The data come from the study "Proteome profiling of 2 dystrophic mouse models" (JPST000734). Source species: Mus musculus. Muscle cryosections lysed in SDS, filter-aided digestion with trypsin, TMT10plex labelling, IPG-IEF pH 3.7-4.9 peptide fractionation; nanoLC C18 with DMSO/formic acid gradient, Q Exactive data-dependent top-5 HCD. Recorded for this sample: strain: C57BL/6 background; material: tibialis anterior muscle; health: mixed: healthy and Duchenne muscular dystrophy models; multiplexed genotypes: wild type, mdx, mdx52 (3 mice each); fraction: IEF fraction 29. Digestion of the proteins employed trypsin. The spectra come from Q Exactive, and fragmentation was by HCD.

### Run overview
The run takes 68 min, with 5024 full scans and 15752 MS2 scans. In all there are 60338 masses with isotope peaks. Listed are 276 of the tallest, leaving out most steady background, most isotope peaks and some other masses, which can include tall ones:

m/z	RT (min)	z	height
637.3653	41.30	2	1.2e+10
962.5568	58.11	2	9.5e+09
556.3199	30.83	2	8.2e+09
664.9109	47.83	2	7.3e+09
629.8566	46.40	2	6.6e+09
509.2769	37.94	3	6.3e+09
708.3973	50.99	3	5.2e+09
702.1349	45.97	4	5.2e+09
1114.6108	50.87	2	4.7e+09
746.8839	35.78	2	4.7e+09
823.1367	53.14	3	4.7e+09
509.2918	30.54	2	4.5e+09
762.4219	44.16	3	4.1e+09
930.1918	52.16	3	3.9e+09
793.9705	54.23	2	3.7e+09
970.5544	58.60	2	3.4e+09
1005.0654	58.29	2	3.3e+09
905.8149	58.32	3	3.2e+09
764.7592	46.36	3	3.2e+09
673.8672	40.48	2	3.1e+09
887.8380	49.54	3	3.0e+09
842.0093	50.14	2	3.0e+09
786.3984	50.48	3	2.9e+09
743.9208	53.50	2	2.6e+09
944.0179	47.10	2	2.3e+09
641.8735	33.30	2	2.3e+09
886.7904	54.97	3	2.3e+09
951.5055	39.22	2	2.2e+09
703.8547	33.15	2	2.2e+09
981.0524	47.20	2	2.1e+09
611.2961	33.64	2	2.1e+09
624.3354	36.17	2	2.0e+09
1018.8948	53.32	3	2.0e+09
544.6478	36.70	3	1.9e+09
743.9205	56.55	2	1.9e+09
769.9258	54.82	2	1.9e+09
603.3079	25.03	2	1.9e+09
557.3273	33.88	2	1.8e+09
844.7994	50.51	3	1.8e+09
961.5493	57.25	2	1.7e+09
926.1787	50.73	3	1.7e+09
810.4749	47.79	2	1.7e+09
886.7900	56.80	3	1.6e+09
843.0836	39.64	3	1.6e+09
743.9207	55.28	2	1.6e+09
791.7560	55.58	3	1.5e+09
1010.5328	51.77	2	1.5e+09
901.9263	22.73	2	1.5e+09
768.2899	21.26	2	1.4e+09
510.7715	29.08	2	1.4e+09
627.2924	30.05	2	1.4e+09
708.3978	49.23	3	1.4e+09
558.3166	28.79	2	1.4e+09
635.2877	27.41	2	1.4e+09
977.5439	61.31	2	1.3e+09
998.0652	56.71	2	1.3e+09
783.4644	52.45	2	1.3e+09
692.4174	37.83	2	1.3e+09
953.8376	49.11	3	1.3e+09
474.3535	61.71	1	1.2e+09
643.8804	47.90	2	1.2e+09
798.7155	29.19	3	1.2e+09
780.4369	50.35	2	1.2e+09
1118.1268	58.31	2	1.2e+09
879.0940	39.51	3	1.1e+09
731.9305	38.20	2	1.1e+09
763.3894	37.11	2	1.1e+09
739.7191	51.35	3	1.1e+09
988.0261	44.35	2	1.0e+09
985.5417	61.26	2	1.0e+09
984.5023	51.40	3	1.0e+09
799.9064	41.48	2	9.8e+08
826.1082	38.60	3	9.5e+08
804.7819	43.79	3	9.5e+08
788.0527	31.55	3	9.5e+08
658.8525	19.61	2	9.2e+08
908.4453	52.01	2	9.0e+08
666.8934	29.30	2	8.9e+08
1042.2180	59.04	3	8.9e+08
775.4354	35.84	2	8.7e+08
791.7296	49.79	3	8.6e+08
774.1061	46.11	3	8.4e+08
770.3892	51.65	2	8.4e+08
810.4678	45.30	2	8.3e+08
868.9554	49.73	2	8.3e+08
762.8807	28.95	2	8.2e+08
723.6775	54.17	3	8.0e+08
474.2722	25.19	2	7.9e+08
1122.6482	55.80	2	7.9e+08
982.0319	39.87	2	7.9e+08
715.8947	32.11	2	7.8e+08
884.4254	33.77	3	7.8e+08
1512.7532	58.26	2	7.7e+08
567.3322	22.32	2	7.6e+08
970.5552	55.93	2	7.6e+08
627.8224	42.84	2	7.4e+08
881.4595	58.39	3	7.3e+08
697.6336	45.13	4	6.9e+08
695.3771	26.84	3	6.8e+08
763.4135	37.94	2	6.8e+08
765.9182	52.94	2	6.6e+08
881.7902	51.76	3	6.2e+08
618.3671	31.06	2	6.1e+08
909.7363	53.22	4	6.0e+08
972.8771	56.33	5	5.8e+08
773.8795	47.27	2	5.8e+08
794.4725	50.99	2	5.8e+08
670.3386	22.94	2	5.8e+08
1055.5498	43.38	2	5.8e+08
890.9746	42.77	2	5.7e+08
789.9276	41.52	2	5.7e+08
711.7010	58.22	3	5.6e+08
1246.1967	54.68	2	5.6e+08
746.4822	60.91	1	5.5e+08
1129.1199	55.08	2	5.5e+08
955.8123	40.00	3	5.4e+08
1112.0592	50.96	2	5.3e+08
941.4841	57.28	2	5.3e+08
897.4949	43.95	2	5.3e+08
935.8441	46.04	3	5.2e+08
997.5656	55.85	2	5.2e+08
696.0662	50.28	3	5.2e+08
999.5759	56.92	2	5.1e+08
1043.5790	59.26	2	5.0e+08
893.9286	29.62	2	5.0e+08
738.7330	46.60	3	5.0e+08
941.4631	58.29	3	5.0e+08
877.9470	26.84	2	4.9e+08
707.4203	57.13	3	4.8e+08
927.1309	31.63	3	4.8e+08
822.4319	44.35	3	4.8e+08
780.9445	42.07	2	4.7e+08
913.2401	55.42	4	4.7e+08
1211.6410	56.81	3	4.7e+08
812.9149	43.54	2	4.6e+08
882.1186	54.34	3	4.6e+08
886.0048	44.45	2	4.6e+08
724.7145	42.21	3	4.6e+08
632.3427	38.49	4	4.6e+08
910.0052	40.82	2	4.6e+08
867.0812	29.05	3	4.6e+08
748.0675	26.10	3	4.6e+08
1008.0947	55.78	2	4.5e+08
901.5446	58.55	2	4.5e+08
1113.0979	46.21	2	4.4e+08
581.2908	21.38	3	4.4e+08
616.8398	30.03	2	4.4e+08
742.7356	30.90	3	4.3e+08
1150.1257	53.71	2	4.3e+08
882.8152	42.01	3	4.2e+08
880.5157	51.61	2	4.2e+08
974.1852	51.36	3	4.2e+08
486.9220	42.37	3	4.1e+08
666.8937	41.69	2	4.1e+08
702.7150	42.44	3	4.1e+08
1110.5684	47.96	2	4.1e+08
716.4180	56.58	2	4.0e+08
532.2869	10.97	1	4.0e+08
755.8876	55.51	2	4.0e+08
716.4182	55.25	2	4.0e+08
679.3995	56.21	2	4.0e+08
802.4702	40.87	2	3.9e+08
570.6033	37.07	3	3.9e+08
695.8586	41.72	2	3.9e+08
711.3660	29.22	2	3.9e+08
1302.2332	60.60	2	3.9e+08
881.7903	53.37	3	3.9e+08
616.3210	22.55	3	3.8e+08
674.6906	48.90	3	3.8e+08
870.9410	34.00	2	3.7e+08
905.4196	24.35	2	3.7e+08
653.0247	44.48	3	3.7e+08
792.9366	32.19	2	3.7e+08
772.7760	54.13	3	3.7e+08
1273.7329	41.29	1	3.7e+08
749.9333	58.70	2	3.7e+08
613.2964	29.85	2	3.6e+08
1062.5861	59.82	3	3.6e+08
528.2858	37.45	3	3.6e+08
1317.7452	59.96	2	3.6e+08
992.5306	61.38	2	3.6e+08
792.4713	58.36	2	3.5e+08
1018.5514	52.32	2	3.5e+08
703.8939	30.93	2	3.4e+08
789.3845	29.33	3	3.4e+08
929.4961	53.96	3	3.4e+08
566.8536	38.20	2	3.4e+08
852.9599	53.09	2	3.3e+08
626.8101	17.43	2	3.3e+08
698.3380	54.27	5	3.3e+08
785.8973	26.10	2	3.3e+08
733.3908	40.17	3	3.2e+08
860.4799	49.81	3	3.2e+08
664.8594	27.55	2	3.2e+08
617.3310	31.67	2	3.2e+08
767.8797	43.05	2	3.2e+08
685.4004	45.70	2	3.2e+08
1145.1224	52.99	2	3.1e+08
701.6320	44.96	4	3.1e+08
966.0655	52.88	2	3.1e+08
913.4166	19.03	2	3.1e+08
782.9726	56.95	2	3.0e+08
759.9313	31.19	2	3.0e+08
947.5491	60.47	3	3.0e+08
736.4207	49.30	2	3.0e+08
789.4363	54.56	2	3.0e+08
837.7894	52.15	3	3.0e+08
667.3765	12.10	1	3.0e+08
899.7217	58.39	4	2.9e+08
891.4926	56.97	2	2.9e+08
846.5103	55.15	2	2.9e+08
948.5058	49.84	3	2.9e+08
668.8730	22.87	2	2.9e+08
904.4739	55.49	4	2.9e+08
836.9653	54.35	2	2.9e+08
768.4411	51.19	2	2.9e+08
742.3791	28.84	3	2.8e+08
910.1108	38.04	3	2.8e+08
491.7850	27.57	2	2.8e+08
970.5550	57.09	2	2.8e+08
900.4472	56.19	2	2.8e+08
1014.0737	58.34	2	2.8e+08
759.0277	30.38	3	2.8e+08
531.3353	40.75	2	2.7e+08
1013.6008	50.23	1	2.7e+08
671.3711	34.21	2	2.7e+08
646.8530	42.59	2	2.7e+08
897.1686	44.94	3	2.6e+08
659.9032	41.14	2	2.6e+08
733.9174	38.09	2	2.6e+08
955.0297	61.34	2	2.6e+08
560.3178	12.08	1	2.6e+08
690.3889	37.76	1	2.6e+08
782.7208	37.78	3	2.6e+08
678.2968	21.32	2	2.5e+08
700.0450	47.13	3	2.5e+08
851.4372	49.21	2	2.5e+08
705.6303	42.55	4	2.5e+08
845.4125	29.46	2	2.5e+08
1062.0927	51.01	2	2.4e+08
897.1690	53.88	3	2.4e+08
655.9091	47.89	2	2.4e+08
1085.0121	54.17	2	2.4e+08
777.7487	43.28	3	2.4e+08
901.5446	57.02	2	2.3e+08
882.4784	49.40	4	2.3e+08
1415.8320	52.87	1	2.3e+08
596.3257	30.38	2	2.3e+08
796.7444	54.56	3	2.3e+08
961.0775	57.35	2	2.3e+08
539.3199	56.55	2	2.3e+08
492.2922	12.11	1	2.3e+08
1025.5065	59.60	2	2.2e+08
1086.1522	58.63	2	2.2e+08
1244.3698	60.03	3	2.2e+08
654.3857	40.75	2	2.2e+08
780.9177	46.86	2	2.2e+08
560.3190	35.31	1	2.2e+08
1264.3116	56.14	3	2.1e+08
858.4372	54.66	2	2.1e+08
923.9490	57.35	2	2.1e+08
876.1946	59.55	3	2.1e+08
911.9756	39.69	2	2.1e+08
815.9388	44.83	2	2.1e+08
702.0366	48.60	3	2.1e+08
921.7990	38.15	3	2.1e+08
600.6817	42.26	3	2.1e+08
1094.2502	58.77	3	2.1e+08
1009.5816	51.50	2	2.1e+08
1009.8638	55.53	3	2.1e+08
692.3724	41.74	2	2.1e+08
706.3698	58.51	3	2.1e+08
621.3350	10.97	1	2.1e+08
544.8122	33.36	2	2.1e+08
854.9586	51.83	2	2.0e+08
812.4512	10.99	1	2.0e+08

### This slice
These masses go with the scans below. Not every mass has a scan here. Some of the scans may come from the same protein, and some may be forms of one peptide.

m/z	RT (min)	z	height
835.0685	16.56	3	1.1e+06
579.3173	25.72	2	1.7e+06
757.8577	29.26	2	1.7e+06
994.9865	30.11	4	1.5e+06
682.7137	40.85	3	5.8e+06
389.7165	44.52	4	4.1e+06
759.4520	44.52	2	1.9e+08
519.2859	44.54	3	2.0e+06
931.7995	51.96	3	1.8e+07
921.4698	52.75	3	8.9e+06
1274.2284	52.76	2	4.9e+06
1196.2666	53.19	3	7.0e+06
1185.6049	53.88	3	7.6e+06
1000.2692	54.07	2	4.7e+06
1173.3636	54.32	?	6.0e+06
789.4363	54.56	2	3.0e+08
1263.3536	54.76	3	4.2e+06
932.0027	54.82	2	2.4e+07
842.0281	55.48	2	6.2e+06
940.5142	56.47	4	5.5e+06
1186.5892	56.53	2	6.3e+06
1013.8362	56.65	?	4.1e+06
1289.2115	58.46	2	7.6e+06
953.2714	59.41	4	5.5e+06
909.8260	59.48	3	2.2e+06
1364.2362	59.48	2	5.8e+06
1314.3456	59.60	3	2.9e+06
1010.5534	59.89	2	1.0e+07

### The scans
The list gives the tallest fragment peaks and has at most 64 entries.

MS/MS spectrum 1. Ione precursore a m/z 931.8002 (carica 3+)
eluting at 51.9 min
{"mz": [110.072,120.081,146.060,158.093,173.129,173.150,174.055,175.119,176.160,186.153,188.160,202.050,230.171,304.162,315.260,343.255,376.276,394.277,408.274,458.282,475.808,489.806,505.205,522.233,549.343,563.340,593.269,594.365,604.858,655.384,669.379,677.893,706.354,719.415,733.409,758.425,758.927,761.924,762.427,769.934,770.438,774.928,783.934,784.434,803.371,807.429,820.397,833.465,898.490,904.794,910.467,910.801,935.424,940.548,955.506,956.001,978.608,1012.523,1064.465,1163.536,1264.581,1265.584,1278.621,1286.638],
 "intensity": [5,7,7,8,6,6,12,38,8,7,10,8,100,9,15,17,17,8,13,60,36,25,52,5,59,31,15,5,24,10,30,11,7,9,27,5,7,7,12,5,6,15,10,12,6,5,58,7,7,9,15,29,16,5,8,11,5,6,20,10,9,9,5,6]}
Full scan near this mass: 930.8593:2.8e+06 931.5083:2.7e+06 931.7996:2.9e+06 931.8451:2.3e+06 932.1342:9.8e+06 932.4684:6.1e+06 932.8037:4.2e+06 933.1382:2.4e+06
Top candidate: [+229.1629]-LDK[+229.1629]YFM[+15.9949]EQTVEDNLAW[+31.9898]ER
How sure: probable, 90%
Protein: Myomesin 2 (Myom2, Q14BI5)
What each peak is: {"120.081": "F immonium", "158.093": "y1-17", "175.119": "y1", "230.171": "intact tag", "304.162": "y2", "315.260": "a1", "343.255": "b1", "408.274": "b3^2+", "458.282": "b2", "489.806": "b4^2+", "505.205": "y3-17", "522.233": "y3", "563.340": "b5^2+", "593.269": "y4", "706.354": "y5", "803.371": "y6-17", "820.397": "y6", "910.467": "parent-64^3+", "910.801": "parent-64^3+ isotope", "935.424": "y7", "978.608": "b4", "1064.465": "y8", "1163.536": "y9", "1264.581": "y10", "1265.584": "y10 isotope"}

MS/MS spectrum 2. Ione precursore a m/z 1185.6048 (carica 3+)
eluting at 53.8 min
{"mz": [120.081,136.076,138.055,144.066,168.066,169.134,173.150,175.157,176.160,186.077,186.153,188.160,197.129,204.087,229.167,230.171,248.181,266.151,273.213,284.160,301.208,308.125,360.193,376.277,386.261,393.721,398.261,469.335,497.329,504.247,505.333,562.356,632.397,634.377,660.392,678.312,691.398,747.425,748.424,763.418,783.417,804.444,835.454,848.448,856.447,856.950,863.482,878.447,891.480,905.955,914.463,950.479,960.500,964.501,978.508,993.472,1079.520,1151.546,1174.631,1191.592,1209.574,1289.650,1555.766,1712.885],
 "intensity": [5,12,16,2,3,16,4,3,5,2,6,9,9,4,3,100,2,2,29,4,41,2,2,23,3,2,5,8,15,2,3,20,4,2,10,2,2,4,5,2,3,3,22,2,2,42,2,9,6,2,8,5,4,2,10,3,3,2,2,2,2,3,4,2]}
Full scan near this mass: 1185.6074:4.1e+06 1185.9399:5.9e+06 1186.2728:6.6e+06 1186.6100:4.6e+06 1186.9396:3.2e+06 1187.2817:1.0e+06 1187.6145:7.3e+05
Top candidate: [+229.1629]-APVYSGSSPVSGYFVDFK[+229.1629]EEDSGEWK[+229.1629]
How sure: secure, 99%
Protein: Myomesin 2 (Myom2, Q14BI5)
What each peak is: {"120.081": "F immonium", "136.076": "Y immonium", "169.134": "internal PV-28", "197.129": "internal PV", "230.171": "intact tag", "266.151": "internal SPV-18", "273.213": "a1", "284.160": "internal SPV", "301.208": "b1", "308.125": "internal YSG", "360.193": "internal PVY", "376.277": "y1", "398.261": "b2", "469.335": "a3", "497.329": "b3", "504.247": "internal PVYSG", "505.333": "internal FK[+229.1629]", "562.356": "y2", "632.397": "a4", "634.377": "internal FK[+229.1629]E", "660.392": "b4", "691.398": "y3", "747.425": "b5", "748.424": "y4", "763.418": "internal FK[+229.1629]EE", "783.417": "y9^2+", "804.444": "b6", "835.454": "y5", "856.950": "y10^2+", "863.482": "a7", "891.480": "b7", "905.955": "y11-17^2+", "914.463": "y11^2+", "950.479": "y6", "960.500": "b8-18", "978.508": "b8", "1079.520": "y7", "1174.631": "b10", "1712.885": "y10"}

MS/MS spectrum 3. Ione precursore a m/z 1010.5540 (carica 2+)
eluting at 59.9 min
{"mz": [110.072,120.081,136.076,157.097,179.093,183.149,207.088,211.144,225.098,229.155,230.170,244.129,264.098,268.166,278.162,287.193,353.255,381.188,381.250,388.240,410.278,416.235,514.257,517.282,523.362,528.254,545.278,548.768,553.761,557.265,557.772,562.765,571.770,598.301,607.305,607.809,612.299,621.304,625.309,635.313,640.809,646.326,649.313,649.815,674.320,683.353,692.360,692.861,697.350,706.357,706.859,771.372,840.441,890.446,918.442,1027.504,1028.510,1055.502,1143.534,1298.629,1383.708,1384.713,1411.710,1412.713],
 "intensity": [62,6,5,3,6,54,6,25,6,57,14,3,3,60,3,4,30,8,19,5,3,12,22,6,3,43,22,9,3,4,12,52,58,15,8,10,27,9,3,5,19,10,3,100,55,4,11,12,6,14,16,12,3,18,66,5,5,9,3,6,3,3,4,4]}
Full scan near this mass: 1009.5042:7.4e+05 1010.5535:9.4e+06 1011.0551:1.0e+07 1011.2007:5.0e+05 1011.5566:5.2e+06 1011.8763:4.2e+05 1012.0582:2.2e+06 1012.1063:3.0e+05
Top candidate: [+229.1629]-GEEEPFHSVGLPIGLPL
How sure: secure, 99%
Protein: Myomesin 2 (Myom2, Q14BI5)
What each peak is: {"110.072": "H immonium", "120.081": "F immonium", "157.097": "internal VG", "207.088": "internal HS-18", "211.144": "y2-18", "225.098": "internal HS", "229.155": "y2", "230.170": "intact tag", "244.129": "internal SVG", "268.166": "internal GLP", "287.193": "b1", "381.188": "internal HSVG", "381.250": "y4-18", "388.240": "a2", "416.235": "b2", "517.282": "a3", "545.278": "b3", "562.765": "b8-18^2+", "571.770": "b8^2+", "612.299": "b9-18^2+", "621.304": "b9^2+", "625.309": "internal PFHSVG", "640.809": "b10-18^2+", "646.326": "a4", "649.815": "b10^2+", "674.320": "b4", "697.350": "b11-18^2+", "706.357": "b11^2+", "706.859": "b11^2+ isotope", "771.372": "b5", "890.446": "a6", "918.442": "b6", "1027.504": "a7", "1028.510": "a7 isotope", "1055.502": "b7", "1298.629": "b10", "1383.708": "a11", "1384.713": "a11 isotope", "1411.710": "b11", "1412.713": "b11 isotope"}

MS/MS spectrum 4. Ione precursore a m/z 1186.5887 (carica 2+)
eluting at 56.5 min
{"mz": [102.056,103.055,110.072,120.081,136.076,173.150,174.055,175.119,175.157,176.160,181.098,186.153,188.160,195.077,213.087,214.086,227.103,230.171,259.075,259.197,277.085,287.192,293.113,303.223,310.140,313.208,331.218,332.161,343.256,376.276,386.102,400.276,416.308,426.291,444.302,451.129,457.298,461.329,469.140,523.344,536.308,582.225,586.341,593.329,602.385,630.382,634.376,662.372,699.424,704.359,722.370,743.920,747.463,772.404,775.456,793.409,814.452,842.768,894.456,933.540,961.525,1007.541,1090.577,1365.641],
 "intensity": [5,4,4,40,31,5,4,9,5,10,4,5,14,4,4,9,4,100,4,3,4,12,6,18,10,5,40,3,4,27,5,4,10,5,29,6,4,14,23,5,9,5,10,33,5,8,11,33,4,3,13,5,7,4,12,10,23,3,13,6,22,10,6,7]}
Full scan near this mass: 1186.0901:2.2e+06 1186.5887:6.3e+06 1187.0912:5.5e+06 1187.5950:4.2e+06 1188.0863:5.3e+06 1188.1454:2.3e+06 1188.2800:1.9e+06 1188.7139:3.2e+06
Top candidate: [+229.1629]-TLW[+31.9898]LWEC[+57.0215]DITAEGC[+57.0215]K[+229.1629]
How sure: probable, 90%
Protein: Ribonuclease inhibitor (Rnh1, Q91VI7)
What each peak is: {"102.056": "E immonium", "230.171": "intact tag", "303.223": "a1", "331.218": "b1", "332.161": "internal LW[+31.9898]", "376.276": "y1", "416.308": "a2", "426.291": "b2-18", "444.302": "b2", "536.308": "y2", "593.329": "y3", "634.376": "a3", "662.372": "b3", "704.359": "y4-18", "722.370": "y4", "747.463": "a4", "775.456": "b4", "793.409": "y5", "894.456": "y6", "1007.541": "y7", "1090.577": "b6", "1365.641": "b8"}

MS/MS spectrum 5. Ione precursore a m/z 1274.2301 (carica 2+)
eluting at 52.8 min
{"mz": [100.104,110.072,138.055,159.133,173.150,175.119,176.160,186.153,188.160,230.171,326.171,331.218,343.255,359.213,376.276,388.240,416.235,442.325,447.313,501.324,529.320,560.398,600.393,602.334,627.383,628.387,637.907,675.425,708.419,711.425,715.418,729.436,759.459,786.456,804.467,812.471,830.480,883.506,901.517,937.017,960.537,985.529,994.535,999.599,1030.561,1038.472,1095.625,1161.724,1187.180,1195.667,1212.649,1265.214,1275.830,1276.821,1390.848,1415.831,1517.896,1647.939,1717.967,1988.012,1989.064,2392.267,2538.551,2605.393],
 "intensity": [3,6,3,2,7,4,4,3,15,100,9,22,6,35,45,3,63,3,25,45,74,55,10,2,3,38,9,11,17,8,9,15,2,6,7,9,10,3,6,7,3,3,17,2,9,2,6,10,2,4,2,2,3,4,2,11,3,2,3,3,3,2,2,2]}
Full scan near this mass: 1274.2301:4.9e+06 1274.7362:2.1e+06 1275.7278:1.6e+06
Top candidate: [+229.1629]-EGIVTTAEQDIK[+229.1629]EDIAK[+229.1629]
How sure: secure, 99%
Protein: Heat shock protein 75 kDa, mitochondrial (Trap1, Q9CQN1)
What each peak is: {"230.171": "intact tag", "331.218": "a1", "359.213": "b1", "376.276": "y1", "388.240": "a2", "416.235": "b2", "447.313": "y2", "501.324": "a3", "529.320": "b3", "560.398": "y3", "600.393": "a4", "602.334": "internal K[+229.1629]ED", "628.387": "b4", "675.425": "y4", "711.425": "b5-18", "715.418": "internal DIK[+229.1629]E", "729.436": "b5", "786.456": "y5-18", "804.467": "y5", "812.471": "b6-18", "830.480": "b6", "883.506": "b7-18", "901.517": "b7", "937.017": "b13^2+", "960.537": "y13^2+", "985.529": "b14-18^2+", "994.535": "b14^2+", "1030.561": "b8", "1161.724": "y6", "1265.214": "parent-18^2+", "1517.896": "y9", "1717.967": "y11"}

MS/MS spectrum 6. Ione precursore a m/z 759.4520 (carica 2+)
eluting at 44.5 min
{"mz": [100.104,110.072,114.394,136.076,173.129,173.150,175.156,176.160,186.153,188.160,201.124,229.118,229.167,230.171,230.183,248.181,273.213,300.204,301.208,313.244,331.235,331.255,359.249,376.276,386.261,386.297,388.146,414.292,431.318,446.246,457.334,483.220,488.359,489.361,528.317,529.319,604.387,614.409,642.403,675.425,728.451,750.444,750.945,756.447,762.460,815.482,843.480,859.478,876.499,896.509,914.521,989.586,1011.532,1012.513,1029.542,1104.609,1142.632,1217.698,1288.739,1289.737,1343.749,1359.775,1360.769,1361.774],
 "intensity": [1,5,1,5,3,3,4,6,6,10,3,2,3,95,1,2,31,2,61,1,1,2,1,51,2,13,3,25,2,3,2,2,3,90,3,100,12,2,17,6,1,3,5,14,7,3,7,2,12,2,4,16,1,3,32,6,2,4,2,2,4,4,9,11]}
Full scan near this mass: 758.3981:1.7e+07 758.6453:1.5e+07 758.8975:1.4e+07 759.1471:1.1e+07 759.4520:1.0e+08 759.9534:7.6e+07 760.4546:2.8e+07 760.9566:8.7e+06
Top candidate: [+229.1629]-AIDINSADIK[+229.1629]
How sure: secure, 99%
Protein: Protein unc-45 homolog B (Unc45b, Q8CGY6)
What each peak is: {"201.124": "internal ID-28", "229.118": "internal ID", "230.171": "intact tag", "273.213": "a1", "301.208": "b1", "359.249": "y1-17", "376.276": "y1", "386.297": "a2", "388.146": "internal NSAD", "414.292": "b2", "489.361": "y2", "529.319": "b3", "604.387": "y3", "614.409": "a4", "642.403": "b4", "675.425": "y4", "728.451": "a5", "750.444": "parent-18^2+", "750.945": "parent-17^2+", "756.447": "b5", "762.460": "y5", "815.482": "a6", "843.480": "b6", "859.478": "y6-17", "876.499": "y6", "896.509": "b7-18", "914.521": "b7", "989.586": "y7", "1011.532": "b8-18", "1012.513": "b8-17", "1029.542": "b8", "1104.609": "y8", "1142.632": "b9", "1217.698": "y9"}

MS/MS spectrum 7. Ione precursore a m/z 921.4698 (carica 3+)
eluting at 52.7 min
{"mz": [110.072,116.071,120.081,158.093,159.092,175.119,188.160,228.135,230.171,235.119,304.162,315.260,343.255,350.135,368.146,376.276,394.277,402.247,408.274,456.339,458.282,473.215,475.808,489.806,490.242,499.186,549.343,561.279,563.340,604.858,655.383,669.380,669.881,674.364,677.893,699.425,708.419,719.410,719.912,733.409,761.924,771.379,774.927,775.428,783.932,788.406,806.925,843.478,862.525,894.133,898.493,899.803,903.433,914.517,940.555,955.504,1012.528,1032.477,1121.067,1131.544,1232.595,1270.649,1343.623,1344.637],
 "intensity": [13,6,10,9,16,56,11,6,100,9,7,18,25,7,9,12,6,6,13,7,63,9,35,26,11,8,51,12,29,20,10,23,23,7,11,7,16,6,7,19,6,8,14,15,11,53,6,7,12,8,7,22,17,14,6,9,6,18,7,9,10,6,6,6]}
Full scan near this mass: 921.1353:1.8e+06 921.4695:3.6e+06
Top candidate: [+229.1629]-LDK[+229.1629]YFM[+15.9949]EQTVEDNLAWER as its M+1 isotope
How sure: secure, 99%
Protein: Myomesin 2 (Myom2, Q14BI5)
What each peak is: {"120.081": "F immonium", "158.093": "y1-17", "159.092": "W immonium", "175.119": "y1", "228.135": "internal NL", "230.171": "intact tag", "304.162": "y2", "315.260": "a1", "343.255": "b1", "408.274": "b3^2+", "458.282": "b2", "473.215": "y3-17", "489.806": "b4^2+", "490.242": "y3", "561.279": "y4", "563.340": "b5^2+", "674.364": "y5", "771.379": "y6-17", "788.406": "y6", "806.925": "b9-18^2+", "899.803": "parent-64^3+", "903.433": "y7", "1032.477": "y8", "1131.544": "y9", "1232.595": "y10", "1343.623": "y11-17", "1344.637": "y11-17 isotope"}

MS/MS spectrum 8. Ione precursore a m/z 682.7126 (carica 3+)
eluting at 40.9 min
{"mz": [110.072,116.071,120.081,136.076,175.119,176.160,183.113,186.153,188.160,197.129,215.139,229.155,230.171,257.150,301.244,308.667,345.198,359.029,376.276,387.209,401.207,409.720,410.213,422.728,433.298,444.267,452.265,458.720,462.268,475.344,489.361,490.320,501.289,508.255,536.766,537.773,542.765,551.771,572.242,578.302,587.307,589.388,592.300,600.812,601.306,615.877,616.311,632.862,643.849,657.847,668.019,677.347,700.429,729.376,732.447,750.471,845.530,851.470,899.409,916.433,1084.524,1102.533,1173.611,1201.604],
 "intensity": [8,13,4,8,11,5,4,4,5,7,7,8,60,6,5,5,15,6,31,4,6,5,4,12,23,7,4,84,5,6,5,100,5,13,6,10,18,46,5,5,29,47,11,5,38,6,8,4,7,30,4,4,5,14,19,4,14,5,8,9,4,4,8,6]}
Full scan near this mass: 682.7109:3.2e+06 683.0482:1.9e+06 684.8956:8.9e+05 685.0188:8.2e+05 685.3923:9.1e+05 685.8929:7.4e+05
Top candidate: [+229.1629]-DDRGQDVSVLE[+14.0157]VGGK[+229.1629]
How sure: probable, 90%
Protein: Myomesin 2 (Myom2, Q14BI5)
What each peak is: {"229.155": "internal LE[+14.0157]-28", "230.171": "intact tag", "257.150": "internal LE[+14.0157]", "308.667": "b3^2+", "345.198": "b1", "376.276": "y1", "401.207": "b5^2+", "433.298": "y2", "458.720": "b6^2+", "490.320": "y3", "508.255": "b7^2+", "542.765": "b8-18^2+", "551.771": "b8^2+", "589.388": "y4", "592.300": "b9-18^2+", "601.306": "b9^2+", "657.847": "b10^2+", "729.376": "b11^2+", "732.447": "y5", "845.530": "y6", "851.470": "y14^2+", "899.409": "b6-17", "916.433": "b6", "1084.524": "b8-18", "1102.533": "b8", "1173.611": "a9", "1201.604": "b9"}

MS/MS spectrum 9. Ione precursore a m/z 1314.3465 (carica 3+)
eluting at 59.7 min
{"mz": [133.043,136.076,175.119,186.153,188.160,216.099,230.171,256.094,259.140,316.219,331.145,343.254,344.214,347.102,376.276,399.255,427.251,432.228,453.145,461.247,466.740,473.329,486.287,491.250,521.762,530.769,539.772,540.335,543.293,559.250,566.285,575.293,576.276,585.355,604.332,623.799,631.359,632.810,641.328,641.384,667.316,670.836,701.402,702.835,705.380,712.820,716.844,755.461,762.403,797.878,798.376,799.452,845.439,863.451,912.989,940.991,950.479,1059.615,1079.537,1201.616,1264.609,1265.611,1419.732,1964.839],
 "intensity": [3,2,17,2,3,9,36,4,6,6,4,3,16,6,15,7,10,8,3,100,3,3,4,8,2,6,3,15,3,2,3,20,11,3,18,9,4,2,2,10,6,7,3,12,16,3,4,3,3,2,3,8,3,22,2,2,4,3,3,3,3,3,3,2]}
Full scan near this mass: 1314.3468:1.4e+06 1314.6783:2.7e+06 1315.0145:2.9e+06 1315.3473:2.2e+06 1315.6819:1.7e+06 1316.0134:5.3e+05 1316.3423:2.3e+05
Top candidate: [+229.1629]-NM[+15.9949]ITGTSQADC[+57.0215]AVLIVAAGVGEFEAGISK[+229.1629]N[+0.9840]GQTR
How sure: probable, 90%
Protein: Elongation factor 1-alpha 2 (Eef1a2, P62631) (or a close relative)
What each peak is: {"133.043": "C(cam) immonium", "175.119": "y1", "216.099": "internal SQ", "230.171": "intact tag", "259.140": "y2-17", "316.219": "a1", "331.145": "internal C[+57.0215]AV", "344.214": "b1", "347.102": "internal ADC[+57.0215]", "427.251": "b2-64", "461.247": "y4", "491.250": "b2", "540.335": "b3-64", "559.250": "y5-17", "576.276": "y5", "604.332": "b3", "631.359": "y10^2+", "641.384": "b4-64", "705.380": "b4", "762.403": "b5", "799.452": "b6-64", "845.439": "b6-18", "863.451": "b6", "950.479": "b7", "1264.609": "b10", "1265.611": "b10 isotope"}

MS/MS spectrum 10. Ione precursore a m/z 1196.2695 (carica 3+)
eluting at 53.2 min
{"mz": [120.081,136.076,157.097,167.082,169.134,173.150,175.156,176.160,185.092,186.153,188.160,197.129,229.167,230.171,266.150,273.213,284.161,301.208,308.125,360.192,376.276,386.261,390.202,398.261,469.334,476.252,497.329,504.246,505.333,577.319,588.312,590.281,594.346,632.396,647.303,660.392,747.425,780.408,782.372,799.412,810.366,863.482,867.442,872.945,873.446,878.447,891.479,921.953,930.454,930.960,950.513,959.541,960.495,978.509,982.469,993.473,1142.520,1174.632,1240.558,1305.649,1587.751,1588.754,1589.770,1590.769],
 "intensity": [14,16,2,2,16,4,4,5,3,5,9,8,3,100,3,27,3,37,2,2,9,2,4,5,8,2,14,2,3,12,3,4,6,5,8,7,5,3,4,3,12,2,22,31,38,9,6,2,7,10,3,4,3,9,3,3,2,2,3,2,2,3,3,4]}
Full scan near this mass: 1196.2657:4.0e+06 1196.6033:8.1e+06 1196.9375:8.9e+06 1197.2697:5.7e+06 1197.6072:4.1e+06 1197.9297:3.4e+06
Compared with scan 2, the neutral mass is about 31.99 Da heavier. Recurring here: scan 2's b2, b3, b4, b5, b7, b8, b10 and y1. Shifted by that mass, divided by the ion's charge: scan 2's y2 to 594.346, y4 to 780.408, y5 to 867.442, y6 to 982.469, y9^2+ to 799.412.
Top candidate: [+229.1629]-APVYSGSSPVSGYFVDFK[+229.1629]EEDSGEW[+31.9898]K[+229.1629]
How sure: probable, 90%
Protein: Myomesin 2 (Myom2, Q14BI5)
What each peak is: {"120.081": "F immonium", "136.076": "Y immonium", "157.097": "internal SP-28", "167.082": "internal SP-18", "169.134": "internal PV-28", "185.092": "internal SP", "197.129": "internal PV", "230.171": "intact tag", "266.150": "internal SPV-18", "273.213": "a1", "284.161": "internal SPV", "301.208": "b1", "308.125": "internal YSG", "360.192": "internal PVY", "376.276": "y1", "398.261": "b2", "469.334": "a3", "497.329": "b3", "504.246": "internal PVYSG", "505.333": "internal FK[+229.1629]", "577.319": "y2-17", "594.346": "y2", "632.396": "a4", "660.392": "b4", "747.425": "b5", "780.408": "y4", "799.412": "y9^2+", "863.482": "a7", "867.442": "y5", "872.945": "y10^2+", "873.446": "y10^2+ isotope", "891.479": "b7", "921.953": "y11-17^2+", "930.454": "y11^2+", "930.960": "y11^2+ isotope", "950.513": "a8", "960.495": "b8-18", "978.509": "b8", "982.469": "y6", "1174.632": "b10", "1240.558": "y8"}

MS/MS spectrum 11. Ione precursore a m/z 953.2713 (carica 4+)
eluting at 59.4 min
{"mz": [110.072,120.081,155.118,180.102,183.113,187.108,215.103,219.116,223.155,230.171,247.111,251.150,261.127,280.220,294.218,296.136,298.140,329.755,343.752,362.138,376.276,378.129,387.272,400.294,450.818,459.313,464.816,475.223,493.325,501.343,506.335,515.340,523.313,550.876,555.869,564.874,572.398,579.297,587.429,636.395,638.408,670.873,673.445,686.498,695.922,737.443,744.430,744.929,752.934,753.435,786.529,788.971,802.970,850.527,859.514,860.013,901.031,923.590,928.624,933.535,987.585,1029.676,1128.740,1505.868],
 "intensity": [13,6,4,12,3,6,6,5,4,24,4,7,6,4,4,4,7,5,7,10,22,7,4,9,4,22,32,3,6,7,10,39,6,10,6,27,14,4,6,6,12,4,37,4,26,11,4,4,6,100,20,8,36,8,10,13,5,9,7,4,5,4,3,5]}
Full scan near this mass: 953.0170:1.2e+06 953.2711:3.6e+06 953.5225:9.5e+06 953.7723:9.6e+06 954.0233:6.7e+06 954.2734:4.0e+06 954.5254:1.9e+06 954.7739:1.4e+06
Top candidate: [+229.1629]-K[+229.1629]VLETVFDDVIM[+15.9949]VDVLDSGDSAHLTLM[+15.9949]K[+229.1629]
How sure: secure, 99%
Protein: Glycogenin-1 (Gyg1, Q9R062)
What each peak is: {"110.072": "H immonium", "120.081": "F immonium", "187.108": "internal DV-28", "215.103": "internal DV", "219.116": "internal M[+15.9949]V-28", "223.155": "internal HL-28", "230.171": "intact tag", "247.111": "internal M[+15.9949]V", "251.150": "internal HL", "261.127": "internal IM[+15.9949]", "294.218": "b1^2+", "296.136": "internal SAH", "343.752": "b2^2+", "362.138": "internal M[+15.9949]VD", "376.276": "y1", "378.129": "internal FDD", "400.294": "b3^2+", "459.313": "y2-64", "464.816": "b4^2+", "475.223": "internal DVIM[+15.9949]", "506.335": "b5-18^2+", "515.340": "b5^2+", "523.313": "y2", "555.869": "b6-18^2+", "564.874": "b6^2+", "572.398": "y3-64", "587.429": "b1", "636.395": "y3", "638.408": "b7^2+", "673.445": "y4-64", "686.498": "b2", "695.922": "b8^2+", "737.443": "y4", "744.430": "b9-18^2+", "744.929": "b9-17^2+", "753.435": "b9^2+", "786.529": "y5-64", "802.970": "b10^2+", "850.527": "y5", "859.514": "b11^2+", "860.013": "b11^2+ isotope", "923.590": "y6-64", "928.624": "b4", "987.585": "y6", "1029.676": "b5", "1128.740": "b6", "1505.868": "b9"}

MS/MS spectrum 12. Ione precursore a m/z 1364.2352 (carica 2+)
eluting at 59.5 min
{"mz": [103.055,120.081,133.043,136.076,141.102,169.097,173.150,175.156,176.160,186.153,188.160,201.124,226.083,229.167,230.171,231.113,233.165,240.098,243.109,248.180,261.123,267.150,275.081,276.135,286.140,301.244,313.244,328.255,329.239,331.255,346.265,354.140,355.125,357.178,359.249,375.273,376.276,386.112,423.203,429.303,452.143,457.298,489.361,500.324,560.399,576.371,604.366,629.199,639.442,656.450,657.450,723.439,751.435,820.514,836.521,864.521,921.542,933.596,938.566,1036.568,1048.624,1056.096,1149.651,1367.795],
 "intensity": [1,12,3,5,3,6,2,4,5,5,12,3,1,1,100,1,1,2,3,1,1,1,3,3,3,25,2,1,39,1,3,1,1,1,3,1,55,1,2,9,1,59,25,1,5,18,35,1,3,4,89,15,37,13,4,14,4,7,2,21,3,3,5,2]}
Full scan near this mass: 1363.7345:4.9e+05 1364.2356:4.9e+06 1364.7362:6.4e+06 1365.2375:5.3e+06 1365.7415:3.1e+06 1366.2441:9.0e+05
Top candidate: [+229.1629]-VQFFIGDLC[+57.0215]NQQDLYPALK[+229.1629]
How sure: secure, 99%
Protein: Sterol-4-alpha-carboxylate 3-dehydrogenase, decarboxylating (Nsdhl, Q9R1J0)
What each peak is: {"120.081": "F immonium", "133.043": "C(cam) immonium", "136.076": "Y immonium", "141.102": "internal PA-28", "169.097": "internal PA", "230.171": "intact tag", "243.109": "internal NQ", "261.123": "internal YP", "275.081": "internal C[+57.0215]N", "276.135": "internal QF", "286.140": "internal IGD", "301.244": "a1", "329.239": "b1", "357.178": "internal QDL", "359.249": "y1-17", "376.276": "y1", "423.203": "internal QFF", "429.303": "a2", "457.298": "b2", "489.361": "y2", "560.399": "y3", "576.371": "a3", "604.366": "b3", "639.442": "y4-18", "657.450": "y4", "723.439": "a4", "751.435": "b4", "820.514": "y5", "836.521": "a5", "864.521": "b5", "921.542": "b6", "933.596": "y6", "1036.568": "b7", "1048.624": "y7", "1149.651": "b8"}

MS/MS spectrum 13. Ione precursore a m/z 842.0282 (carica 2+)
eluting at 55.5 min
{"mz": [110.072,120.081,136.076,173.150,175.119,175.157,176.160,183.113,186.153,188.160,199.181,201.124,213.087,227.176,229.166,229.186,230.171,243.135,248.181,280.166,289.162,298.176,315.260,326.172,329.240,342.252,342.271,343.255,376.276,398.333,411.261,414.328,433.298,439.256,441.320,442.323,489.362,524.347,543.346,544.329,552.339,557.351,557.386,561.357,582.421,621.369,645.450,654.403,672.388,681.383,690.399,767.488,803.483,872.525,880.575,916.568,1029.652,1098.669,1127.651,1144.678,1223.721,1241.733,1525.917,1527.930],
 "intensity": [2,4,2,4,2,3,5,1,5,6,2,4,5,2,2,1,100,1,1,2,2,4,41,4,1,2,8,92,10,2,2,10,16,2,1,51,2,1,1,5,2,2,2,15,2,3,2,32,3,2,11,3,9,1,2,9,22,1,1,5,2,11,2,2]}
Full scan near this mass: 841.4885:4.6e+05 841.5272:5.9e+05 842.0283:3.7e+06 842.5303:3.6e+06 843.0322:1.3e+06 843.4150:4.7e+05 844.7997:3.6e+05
Top candidate: [+229.1629]-IVPDILLEQGK[+229.1629]
How sure: secure, 99%
Protein: Citrate synthase (Csl, Q80X68)
What each peak is: {"199.181": "internal IL-28", "213.087": "internal PD", "227.176": "internal IL", "230.171": "intact tag", "243.135": "internal LE", "315.260": "a1", "326.172": "internal PDI", "343.255": "b1", "376.276": "y1", "414.328": "a2", "433.298": "y2", "439.256": "internal PDIL", "442.323": "b2", "543.346": "y3-18", "544.329": "y3-17", "552.339": "internal PDILL", "561.357": "y3", "621.369": "y9^2+", "654.403": "b4", "672.388": "y4-18", "681.383": "internal PDILLE", "690.399": "y4", "767.488": "b5", "803.483": "y5", "880.575": "b6", "916.568": "y6", "1029.652": "y7", "1127.651": "y8-17", "1144.678": "y8", "1223.721": "y9-18", "1241.733": "y9"}

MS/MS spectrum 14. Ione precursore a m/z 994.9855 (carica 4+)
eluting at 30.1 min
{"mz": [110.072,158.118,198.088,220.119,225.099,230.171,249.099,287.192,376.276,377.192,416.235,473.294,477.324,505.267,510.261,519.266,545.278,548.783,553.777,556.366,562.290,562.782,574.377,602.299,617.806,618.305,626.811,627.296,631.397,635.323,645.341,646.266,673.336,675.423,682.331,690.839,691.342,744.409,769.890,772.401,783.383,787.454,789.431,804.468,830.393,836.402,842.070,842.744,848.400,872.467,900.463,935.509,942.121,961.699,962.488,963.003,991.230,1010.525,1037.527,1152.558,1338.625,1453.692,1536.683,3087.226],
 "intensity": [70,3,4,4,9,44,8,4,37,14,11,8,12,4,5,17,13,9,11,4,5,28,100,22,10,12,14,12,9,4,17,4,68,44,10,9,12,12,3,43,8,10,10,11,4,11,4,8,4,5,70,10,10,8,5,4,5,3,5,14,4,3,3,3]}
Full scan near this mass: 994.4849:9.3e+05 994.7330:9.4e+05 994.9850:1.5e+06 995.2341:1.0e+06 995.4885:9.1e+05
Top candidate: [+229.1629]-GEEGAVQHSQQGQENQDK[+229.1629]DIADGC[+57.0215]METPTK[+229.1629] as its M+2 isotope
How sure: probable, 95%
Protein: AHNAK nucleoprotein 2 (Ahnak2, A0A7N9VR94)
What each peak is: {"110.072": "H immonium", "225.099": "internal HS", "230.171": "intact tag", "287.192": "b1", "376.276": "y1", "416.235": "b2", "473.294": "internal DK[+229.1629]", "477.324": "y2", "510.261": "b8-18^2+", "519.266": "b8^2+", "545.278": "b3", "553.777": "b9-18^2+", "556.366": "y3-18", "562.782": "b9^2+", "574.377": "y3", "602.299": "b4", "617.806": "b10-18^2+", "618.305": "b10-18^2+ isotope", "626.811": "b10^2+", "645.341": "a5", "673.336": "b5", "675.423": "y4", "682.331": "b11-17^2+", "690.839": "b11^2+", "691.342": "b11^2+ isotope", "744.409": "a6", "772.401": "b6", "783.383": "b13^2+", "804.468": "y5", "842.070": "b19^3+", "872.467": "a7", "900.463": "b7", "935.509": "y6", "1037.527": "b8", "1152.558": "y8", "1338.625": "y10"}

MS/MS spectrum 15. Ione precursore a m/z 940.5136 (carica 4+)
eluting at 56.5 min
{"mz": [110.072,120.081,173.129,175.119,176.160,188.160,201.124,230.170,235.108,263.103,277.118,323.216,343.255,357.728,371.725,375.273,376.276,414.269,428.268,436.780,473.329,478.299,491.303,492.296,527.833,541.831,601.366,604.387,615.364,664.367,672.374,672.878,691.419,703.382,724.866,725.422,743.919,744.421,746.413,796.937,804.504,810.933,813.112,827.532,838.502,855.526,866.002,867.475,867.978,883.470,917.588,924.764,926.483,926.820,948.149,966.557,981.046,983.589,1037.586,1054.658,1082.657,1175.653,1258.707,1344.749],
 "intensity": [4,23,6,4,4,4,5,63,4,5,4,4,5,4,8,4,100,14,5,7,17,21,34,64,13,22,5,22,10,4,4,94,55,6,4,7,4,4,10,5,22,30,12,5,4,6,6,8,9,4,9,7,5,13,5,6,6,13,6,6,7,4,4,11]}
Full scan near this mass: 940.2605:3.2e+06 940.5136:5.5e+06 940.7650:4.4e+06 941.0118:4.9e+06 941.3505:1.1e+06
Top candidate: [+229.1629]-IRENIQVFDFELTEK[+229.1629]DM[+15.9949]EELLSLDK[+229.1629] as its M+1 isotope
How sure: secure, 99%
Protein: 1,5-anhydro-D-fructose reductase (Akr1e2, Q9DCT1)
What each peak is: {"120.081": "F immonium", "173.129": "internal LS-28", "201.124": "internal LS", "230.170": "intact tag", "235.108": "internal FD-28", "263.103": "internal FD", "277.118": "internal FE", "343.255": "b1", "371.725": "b4^2+", "376.276": "y1", "428.268": "b5^2+", "491.303": "y2", "492.296": "b6^2+", "541.831": "b7^2+", "604.387": "y3", "615.364": "b8^2+", "664.367": "b9-17^2+", "672.878": "b9^2+", "691.419": "y4", "703.382": "internal TEK[+229.1629]D", "725.422": "b4-17", "746.413": "b10^2+", "804.504": "y5", "810.933": "b11^2+", "827.532": "a5", "838.502": "b5-17", "855.526": "b5", "867.475": "b12^2+", "867.978": "b12^2+ isotope", "917.588": "y6", "966.557": "b6-17", "983.589": "b6", "1054.658": "a7", "1082.657": "b7", "1258.707": "y9-64", "1344.749": "b9"}

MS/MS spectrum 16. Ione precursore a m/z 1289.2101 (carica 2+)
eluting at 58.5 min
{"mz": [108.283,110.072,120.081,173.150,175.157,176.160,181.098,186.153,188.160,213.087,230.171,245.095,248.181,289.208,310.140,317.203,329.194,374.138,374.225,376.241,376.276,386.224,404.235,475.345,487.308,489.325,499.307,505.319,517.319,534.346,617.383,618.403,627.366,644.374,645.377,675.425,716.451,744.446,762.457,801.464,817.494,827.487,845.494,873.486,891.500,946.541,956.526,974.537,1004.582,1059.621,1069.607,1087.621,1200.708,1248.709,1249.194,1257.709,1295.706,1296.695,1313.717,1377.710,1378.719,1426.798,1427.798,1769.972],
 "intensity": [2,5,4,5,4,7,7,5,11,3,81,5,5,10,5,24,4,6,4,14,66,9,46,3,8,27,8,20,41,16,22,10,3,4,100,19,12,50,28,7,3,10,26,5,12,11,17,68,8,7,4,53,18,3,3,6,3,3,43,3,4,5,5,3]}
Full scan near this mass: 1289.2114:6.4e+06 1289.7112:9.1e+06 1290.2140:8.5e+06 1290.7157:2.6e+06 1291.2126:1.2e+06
Top candidate: [+229.1629]-SSLQVTELLPM[+15.9949]EIESGLEK[+229.1629]
How sure: secure, 99%
Protein: Complex I assembly factor TIMMDC1, mitochondrial (Timmdc1, Q8BUY5)
What each peak is: {"230.171": "intact tag", "245.095": "internal PM[+15.9949]", "289.208": "a1", "317.203": "b1", "374.138": "internal PM[+15.9949]E", "376.241": "a2", "376.276": "y1", "386.224": "b2-18", "404.235": "b2", "487.308": "y2-18", "489.325": "a3", "499.307": "b3-18", "505.319": "y2", "517.319": "b3", "617.383": "a4", "618.403": "y3", "627.366": "b4-18", "645.377": "b4", "675.425": "y4", "716.451": "a5", "744.446": "b5", "762.457": "y5", "817.494": "a6", "827.487": "b6-18", "845.494": "b6", "873.486": "y6-18", "891.500": "y6", "946.541": "a7", "956.526": "b7-18", "974.537": "b7", "1004.582": "y7", "1059.621": "a8", "1069.607": "b8-18", "1087.621": "b8", "1200.708": "b9", "1313.717": "y10-64", "1377.710": "y10", "1378.719": "y10 isotope", "1426.798": "y11-64", "1427.798": "y11-64 isotope", "1769.972": "y14-64"}

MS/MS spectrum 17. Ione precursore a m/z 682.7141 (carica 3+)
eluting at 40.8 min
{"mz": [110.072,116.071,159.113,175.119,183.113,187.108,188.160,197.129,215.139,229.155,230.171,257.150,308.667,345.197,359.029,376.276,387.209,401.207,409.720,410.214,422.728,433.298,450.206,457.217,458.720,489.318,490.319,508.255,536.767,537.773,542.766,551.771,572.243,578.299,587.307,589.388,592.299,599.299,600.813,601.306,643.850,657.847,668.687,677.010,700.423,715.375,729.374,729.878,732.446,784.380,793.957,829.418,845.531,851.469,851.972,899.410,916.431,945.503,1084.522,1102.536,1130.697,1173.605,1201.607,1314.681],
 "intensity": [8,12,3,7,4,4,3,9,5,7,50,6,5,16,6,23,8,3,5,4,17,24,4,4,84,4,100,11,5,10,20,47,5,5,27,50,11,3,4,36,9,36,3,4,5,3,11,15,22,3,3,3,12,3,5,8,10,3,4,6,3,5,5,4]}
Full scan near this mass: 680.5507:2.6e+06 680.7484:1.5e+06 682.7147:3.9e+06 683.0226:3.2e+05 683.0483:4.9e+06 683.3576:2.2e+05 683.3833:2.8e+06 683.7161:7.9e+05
Same precursor as scan 8 and at about the same time. Shared peaks include scan 8's b11^2+, y1, y2, y3, y4, y5, y6 and y14^2+.
Top candidate: [+229.1629]-DDRGQDVSVLE[+14.0157]VGGK[+229.1629]
How sure: probable, 90%
Protein: Myomesin 2 (Myom2, Q14BI5)
What each peak is: {"159.113": "internal VS-28", "187.108": "internal VS", "229.155": "internal LE[+14.0157]-28", "230.171": "intact tag", "257.150": "internal LE[+14.0157]", "308.667": "b3^2+", "345.197": "b1", "376.276": "y1", "401.207": "b5^2+", "433.298": "y2", "450.206": "b6-17^2+", "457.217": "internal DRGQ", "458.720": "b6^2+", "490.319": "y3", "508.255": "b7^2+", "542.766": "b8-18^2+", "551.771": "b8^2+", "589.388": "y4", "592.299": "b9-18^2+", "599.299": "b3-17", "601.306": "b9^2+", "657.847": "b10^2+", "729.374": "b11^2+", "729.878": "b11^2+ isotope", "732.446": "y5", "784.380": "b5-17", "793.957": "y13^2+", "845.531": "y6", "851.469": "y14^2+", "851.972": "y14^2+ isotope", "899.410": "b6-17", "916.431": "b6", "1084.522": "b8-18", "1102.536": "b8", "1130.697": "y9", "1173.605": "a9", "1201.607": "b9", "1314.681": "b10"}

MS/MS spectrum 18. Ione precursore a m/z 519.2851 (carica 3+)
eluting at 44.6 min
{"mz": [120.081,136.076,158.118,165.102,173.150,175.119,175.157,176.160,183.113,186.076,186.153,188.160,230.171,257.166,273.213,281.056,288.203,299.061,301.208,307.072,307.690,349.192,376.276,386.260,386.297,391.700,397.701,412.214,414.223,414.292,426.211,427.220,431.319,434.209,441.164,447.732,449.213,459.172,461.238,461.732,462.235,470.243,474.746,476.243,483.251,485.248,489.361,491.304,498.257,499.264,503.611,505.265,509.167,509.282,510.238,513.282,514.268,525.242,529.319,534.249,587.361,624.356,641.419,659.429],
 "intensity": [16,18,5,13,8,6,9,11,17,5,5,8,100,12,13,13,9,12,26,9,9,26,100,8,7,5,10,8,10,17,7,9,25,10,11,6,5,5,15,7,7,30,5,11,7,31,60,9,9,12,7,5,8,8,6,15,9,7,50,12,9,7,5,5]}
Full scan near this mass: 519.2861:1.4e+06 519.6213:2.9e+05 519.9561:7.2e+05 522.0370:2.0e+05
Relative to scan 6, the neutral mass is about 37.94 Da heavier. Recurring here: scan 6's b1, b2, b3, y1 and y2.
Top candidate: [+229.1629]-AIDINSADIK[+229.1629] with a calcium ion in place of two protons (+37.947 Da); the site is not settled
How sure: probable, 90%
Protein: Protein unc-45 homolog B (Unc45b, Q8CGY6)
What each peak is: {"230.171": "intact tag", "273.213": "a1", "301.208": "b1", "376.276": "y1", "386.297": "a2", "391.700": "y5-18^2+", "414.292": "b2", "449.213": "y6-17^2+", "489.361": "y2", "505.265": "y7-18^2+", "513.282": "parent-18^3+", "514.268": "y7^2+", "529.319": "b3"}

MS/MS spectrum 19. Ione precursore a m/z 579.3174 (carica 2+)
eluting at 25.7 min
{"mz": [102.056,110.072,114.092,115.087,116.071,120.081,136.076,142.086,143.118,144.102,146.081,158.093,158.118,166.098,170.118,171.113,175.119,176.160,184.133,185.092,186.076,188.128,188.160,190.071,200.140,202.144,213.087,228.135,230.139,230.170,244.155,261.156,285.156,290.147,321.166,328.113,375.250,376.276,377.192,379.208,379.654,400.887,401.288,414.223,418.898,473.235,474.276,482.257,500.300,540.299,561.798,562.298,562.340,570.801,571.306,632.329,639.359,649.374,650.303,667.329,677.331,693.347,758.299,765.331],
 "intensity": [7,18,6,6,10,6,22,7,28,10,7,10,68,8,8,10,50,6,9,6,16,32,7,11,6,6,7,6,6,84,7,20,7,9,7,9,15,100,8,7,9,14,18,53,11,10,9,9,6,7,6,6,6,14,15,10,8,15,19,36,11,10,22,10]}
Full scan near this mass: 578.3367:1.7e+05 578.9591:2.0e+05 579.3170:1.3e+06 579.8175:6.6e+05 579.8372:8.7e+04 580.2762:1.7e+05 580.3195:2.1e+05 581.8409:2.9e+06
Top candidate: unknown

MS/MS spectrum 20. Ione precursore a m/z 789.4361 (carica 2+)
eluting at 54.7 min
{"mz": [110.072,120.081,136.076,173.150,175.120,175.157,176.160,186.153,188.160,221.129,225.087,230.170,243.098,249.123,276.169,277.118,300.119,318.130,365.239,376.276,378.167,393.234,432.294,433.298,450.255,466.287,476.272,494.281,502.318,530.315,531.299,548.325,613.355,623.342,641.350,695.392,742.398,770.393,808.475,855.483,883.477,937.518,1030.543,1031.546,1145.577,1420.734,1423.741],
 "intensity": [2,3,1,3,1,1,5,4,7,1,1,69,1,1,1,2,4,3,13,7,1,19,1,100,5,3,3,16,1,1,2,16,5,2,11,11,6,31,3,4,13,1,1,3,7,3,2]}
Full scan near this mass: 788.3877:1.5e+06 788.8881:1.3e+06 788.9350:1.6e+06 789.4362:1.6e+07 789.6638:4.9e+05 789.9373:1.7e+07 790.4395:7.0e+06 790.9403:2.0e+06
Top candidate: [+229.1629]-YTFEIFDGK[+229.1629]
How sure: secure, 99%
Protein: Myomesin 2 (Myom2, Q14BI5)
What each peak is: {"120.081": "F immonium", "136.076": "Y immonium", "221.129": "internal TF-28", "230.170": "intact tag", "249.123": "internal TF", "277.118": "internal FE", "365.239": "a1", "376.276": "y1", "378.167": "internal TFE", "393.234": "b1", "433.298": "y2", "466.287": "a2", "476.272": "b2-18", "494.281": "b2", "530.315": "y3-18", "531.299": "y3-17", "548.325": "y3", "613.355": "a3", "623.342": "b3-18", "641.350": "b3", "695.392": "y4", "742.398": "a4", "770.393": "b4", "808.475": "y5", "855.483": "a5", "883.477": "b5", "937.518": "y6", "1030.543": "b6", "1145.577": "b7"}

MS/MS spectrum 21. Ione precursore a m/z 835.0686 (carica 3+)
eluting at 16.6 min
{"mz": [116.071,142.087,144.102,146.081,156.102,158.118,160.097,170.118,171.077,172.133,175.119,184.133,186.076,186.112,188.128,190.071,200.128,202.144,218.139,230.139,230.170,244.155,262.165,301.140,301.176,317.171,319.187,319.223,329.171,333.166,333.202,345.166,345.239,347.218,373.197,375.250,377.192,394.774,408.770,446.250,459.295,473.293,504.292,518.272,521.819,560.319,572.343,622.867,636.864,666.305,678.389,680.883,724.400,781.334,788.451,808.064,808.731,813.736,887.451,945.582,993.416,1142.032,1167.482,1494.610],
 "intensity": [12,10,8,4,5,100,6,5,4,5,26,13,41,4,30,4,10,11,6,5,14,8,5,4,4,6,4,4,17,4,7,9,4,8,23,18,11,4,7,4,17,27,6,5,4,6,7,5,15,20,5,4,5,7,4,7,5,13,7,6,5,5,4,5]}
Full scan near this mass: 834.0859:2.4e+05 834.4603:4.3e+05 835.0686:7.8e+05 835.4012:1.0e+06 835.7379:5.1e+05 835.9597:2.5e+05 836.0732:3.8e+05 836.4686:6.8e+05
Top candidate: [+229.1629]-TK[+229.1629]QEPTESSM[+15.9949]EDSSTTDR
How sure: probable, 90%
Protein: B-TFIID TATA-box binding protein associated factor 1 (Btaf1, E9QAE3)
What each peak is: {"175.119": "y1", "230.170": "intact tag", "408.770": "b3^2+", "473.293": "b4^2+", "521.819": "b5^2+", "572.343": "b6^2+", "636.864": "b7^2+", "666.305": "y6", "781.334": "y7", "813.736": "parent-64^3+", "945.582": "b4", "993.416": "y9-64", "1167.482": "y11-64"}

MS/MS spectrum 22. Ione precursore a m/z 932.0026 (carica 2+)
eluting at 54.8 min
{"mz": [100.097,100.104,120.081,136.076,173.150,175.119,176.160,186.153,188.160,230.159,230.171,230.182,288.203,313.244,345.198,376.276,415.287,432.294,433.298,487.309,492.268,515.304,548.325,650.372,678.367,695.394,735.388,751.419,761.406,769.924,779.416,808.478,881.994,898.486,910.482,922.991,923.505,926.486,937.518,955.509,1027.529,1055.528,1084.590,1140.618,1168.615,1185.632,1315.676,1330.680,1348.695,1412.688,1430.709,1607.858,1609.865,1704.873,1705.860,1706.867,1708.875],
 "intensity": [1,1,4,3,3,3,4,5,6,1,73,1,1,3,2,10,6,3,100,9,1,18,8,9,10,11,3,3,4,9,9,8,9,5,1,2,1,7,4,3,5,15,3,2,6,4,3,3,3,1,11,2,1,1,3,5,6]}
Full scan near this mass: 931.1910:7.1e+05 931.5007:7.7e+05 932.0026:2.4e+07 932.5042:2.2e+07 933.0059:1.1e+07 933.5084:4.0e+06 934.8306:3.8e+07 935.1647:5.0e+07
Against scan 20, the neutral mass is about 285.13 Da heavier. Recurring here: that scan's y1, y2, y3, y4, y5 and y6. Shifted by that mass: that scan's b1 to 678.367 (b3 here), b2 to 779.416 (b4 here), b3 to 926.486 (b5 here), b4 to 1055.528 (b6 here), b5 to 1168.615 (b7 here).
Top candidate: [+229.1629]-GK[+100.0160]YTFEIFDGK[+229.1629]
How sure: probable, 90%
Protein: Myomesin 2 (Myom2, Q14BI5)
What each peak is: {"120.081": "F immonium", "136.076": "Y immonium", "230.171": "intact tag", "376.276": "y1", "415.287": "y2-18", "433.298": "y2", "487.309": "a2", "515.304": "b2", "548.325": "y3", "650.372": "a3", "678.367": "b3", "695.394": "y4", "751.419": "a4", "761.406": "b4-18", "779.416": "b4", "808.478": "y5", "898.486": "a5", "922.991": "parent-18^2+", "926.486": "b5", "937.518": "y6", "1027.529": "a6", "1055.528": "b6", "1084.590": "y7", "1140.618": "a7", "1168.615": "b7", "1185.632": "y8", "1315.676": "b8", "1330.680": "y9-18", "1348.695": "y9", "1412.688": "b9-18", "1430.709": "b9"}

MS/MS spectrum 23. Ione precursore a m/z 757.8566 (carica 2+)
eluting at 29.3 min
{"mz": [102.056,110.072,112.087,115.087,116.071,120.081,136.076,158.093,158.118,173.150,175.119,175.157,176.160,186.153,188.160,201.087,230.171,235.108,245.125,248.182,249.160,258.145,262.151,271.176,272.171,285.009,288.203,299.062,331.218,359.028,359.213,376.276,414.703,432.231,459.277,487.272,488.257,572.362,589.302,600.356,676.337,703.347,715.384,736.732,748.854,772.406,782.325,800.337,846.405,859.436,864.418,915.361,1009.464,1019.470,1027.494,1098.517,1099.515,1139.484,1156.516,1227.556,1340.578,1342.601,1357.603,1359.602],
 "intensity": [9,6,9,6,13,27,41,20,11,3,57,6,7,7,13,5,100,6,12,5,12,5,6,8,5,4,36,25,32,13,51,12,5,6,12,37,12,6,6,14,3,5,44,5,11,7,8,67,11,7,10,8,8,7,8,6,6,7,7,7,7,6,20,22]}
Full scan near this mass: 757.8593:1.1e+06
Top candidate: [+229.1629]-EQLDGSC[+57.0215]SFSR
How sure: probable, 90%
Protein: CBP80/20-dependent translation initiation factor (Ctif, Q6PEE2)
What each peak is: {"102.056": "E immonium", "112.087": "R-17 immonium", "120.081": "F immonium", "158.093": "y1-17", "175.119": "y1", "230.171": "intact tag", "235.108": "internal SF", "245.125": "y2-17", "262.151": "y2", "331.218": "a1", "359.213": "b1", "459.277": "a2", "487.272": "b2", "572.362": "a3", "600.356": "b3", "715.384": "b4", "748.854": "parent-18^2+", "772.406": "b5", "782.325": "y7-18", "800.337": "y7", "859.436": "b6", "915.361": "y8", "1019.470": "b7", "1139.484": "y10-17", "1156.516": "y10"}

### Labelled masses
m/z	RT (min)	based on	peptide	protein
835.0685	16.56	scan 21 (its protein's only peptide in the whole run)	[+229.1629]-TK[+229.1629]QEPTESSM[+15.9949]EDSSTTDR	Btaf1 (rests on one peptide)
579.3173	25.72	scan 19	no label	-
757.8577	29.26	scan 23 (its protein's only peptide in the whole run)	[+229.1629]-EQLDGSC[+57.0215]SFSR	Ctif (rests on one peptide)
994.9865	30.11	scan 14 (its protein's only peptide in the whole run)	[+229.1629]-GEEGAVQHSQQGQENQDK[+229.1629]DIADGC[+57.0215]METPTK[+229.1629] as its M+2 isotope	Ahnak2 (rests on one peptide)
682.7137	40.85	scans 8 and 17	[+229.1629]-DDRGQDVSVLE[+14.0157]VGGK[+229.1629]	Myom2
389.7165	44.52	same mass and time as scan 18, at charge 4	[+229.1629]-AIDINSADIK[+229.1629] and a calcium ion in place of two protons (+37.947 Da), position not fixed by the fragments	Unc45b
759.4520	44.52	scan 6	[+229.1629]-AIDINSADIK[+229.1629]	Unc45b
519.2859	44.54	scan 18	[+229.1629]-AIDINSADIK[+229.1629] and a calcium ion in place of two protons (+37.947 Da), position not fixed by the fragments	Unc45b
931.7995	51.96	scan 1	[+229.1629]-LDK[+229.1629]YFM[+15.9949]EQTVEDNLAW[+31.9898]ER	Myom2
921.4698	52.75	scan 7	[+229.1629]-LDK[+229.1629]YFM[+15.9949]EQTVEDNLAWER as its M+1 isotope	Myom2
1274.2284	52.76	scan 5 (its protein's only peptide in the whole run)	[+229.1629]-EGIVTTAEQDIK[+229.1629]EDIAK[+229.1629]	Trap1 (rests on one peptide)
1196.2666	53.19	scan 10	[+229.1629]-APVYSGSSPVSGYFVDFK[+229.1629]EEDSGEW[+31.9898]K[+229.1629]	Myom2
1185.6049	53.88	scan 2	[+229.1629]-APVYSGSSPVSGYFVDFK[+229.1629]EEDSGEWK[+229.1629]	Myom2
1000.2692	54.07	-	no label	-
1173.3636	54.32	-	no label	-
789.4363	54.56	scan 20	[+229.1629]-YTFEIFDGK[+229.1629]	Myom2
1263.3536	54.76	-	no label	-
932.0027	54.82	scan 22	[+229.1629]-GK[+100.0160]YTFEIFDGK[+229.1629]	Myom2
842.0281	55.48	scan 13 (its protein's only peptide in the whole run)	[+229.1629]-IVPDILLEQGK[+229.1629]	Csl (rests on one peptide)
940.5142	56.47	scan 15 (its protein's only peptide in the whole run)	[+229.1629]-IRENIQVFDFELTEK[+229.1629]DM[+15.9949]EELLSLDK[+229.1629] as its M+1 isotope	Akr1e2 (rests on one peptide)
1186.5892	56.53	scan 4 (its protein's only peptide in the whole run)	[+229.1629]-TLW[+31.9898]LWEC[+57.0215]DITAEGC[+57.0215]K[+229.1629]	Rnh1 (rests on one peptide)
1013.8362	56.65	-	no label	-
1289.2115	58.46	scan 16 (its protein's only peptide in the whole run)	[+229.1629]-SSLQVTELLPM[+15.9949]EIESGLEK[+229.1629]	Timmdc1 (rests on one peptide)
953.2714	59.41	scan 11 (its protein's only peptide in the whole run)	[+229.1629]-K[+229.1629]VLETVFDDVIM[+15.9949]VDVLDSGDSAHLTLM[+15.9949]K[+229.1629]	Gyg1 (rests on one peptide)
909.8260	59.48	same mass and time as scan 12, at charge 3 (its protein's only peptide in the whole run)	[+229.1629]-VQFFIGDLC[+57.0215]NQQDLYPALK[+229.1629]	Nsdhl (rests on one peptide)
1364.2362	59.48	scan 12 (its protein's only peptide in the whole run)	[+229.1629]-VQFFIGDLC[+57.0215]NQQDLYPALK[+229.1629]	Nsdhl (rests on one peptide)
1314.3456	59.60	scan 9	[+229.1629]-NM[+15.9949]ITGTSQADC[+57.0215]AVLIVAAGVGEFEAGISK[+229.1629]N[+0.9840]GQTR	Eef1a2 (or a close relative)
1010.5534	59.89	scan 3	[+229.1629]-GEEEPFHSVGLPIGLPL	Myom2

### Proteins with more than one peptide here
- Scans 1, 2, 3, 7, 8, 10, 17, 20 and 22: 6 peptides of Myomesin 2 (Myom2, Q14BI5). These scans cover residues 126-143, 251-267, 835-860, 1204-1218 and 1299-1309 of its 1463 residues.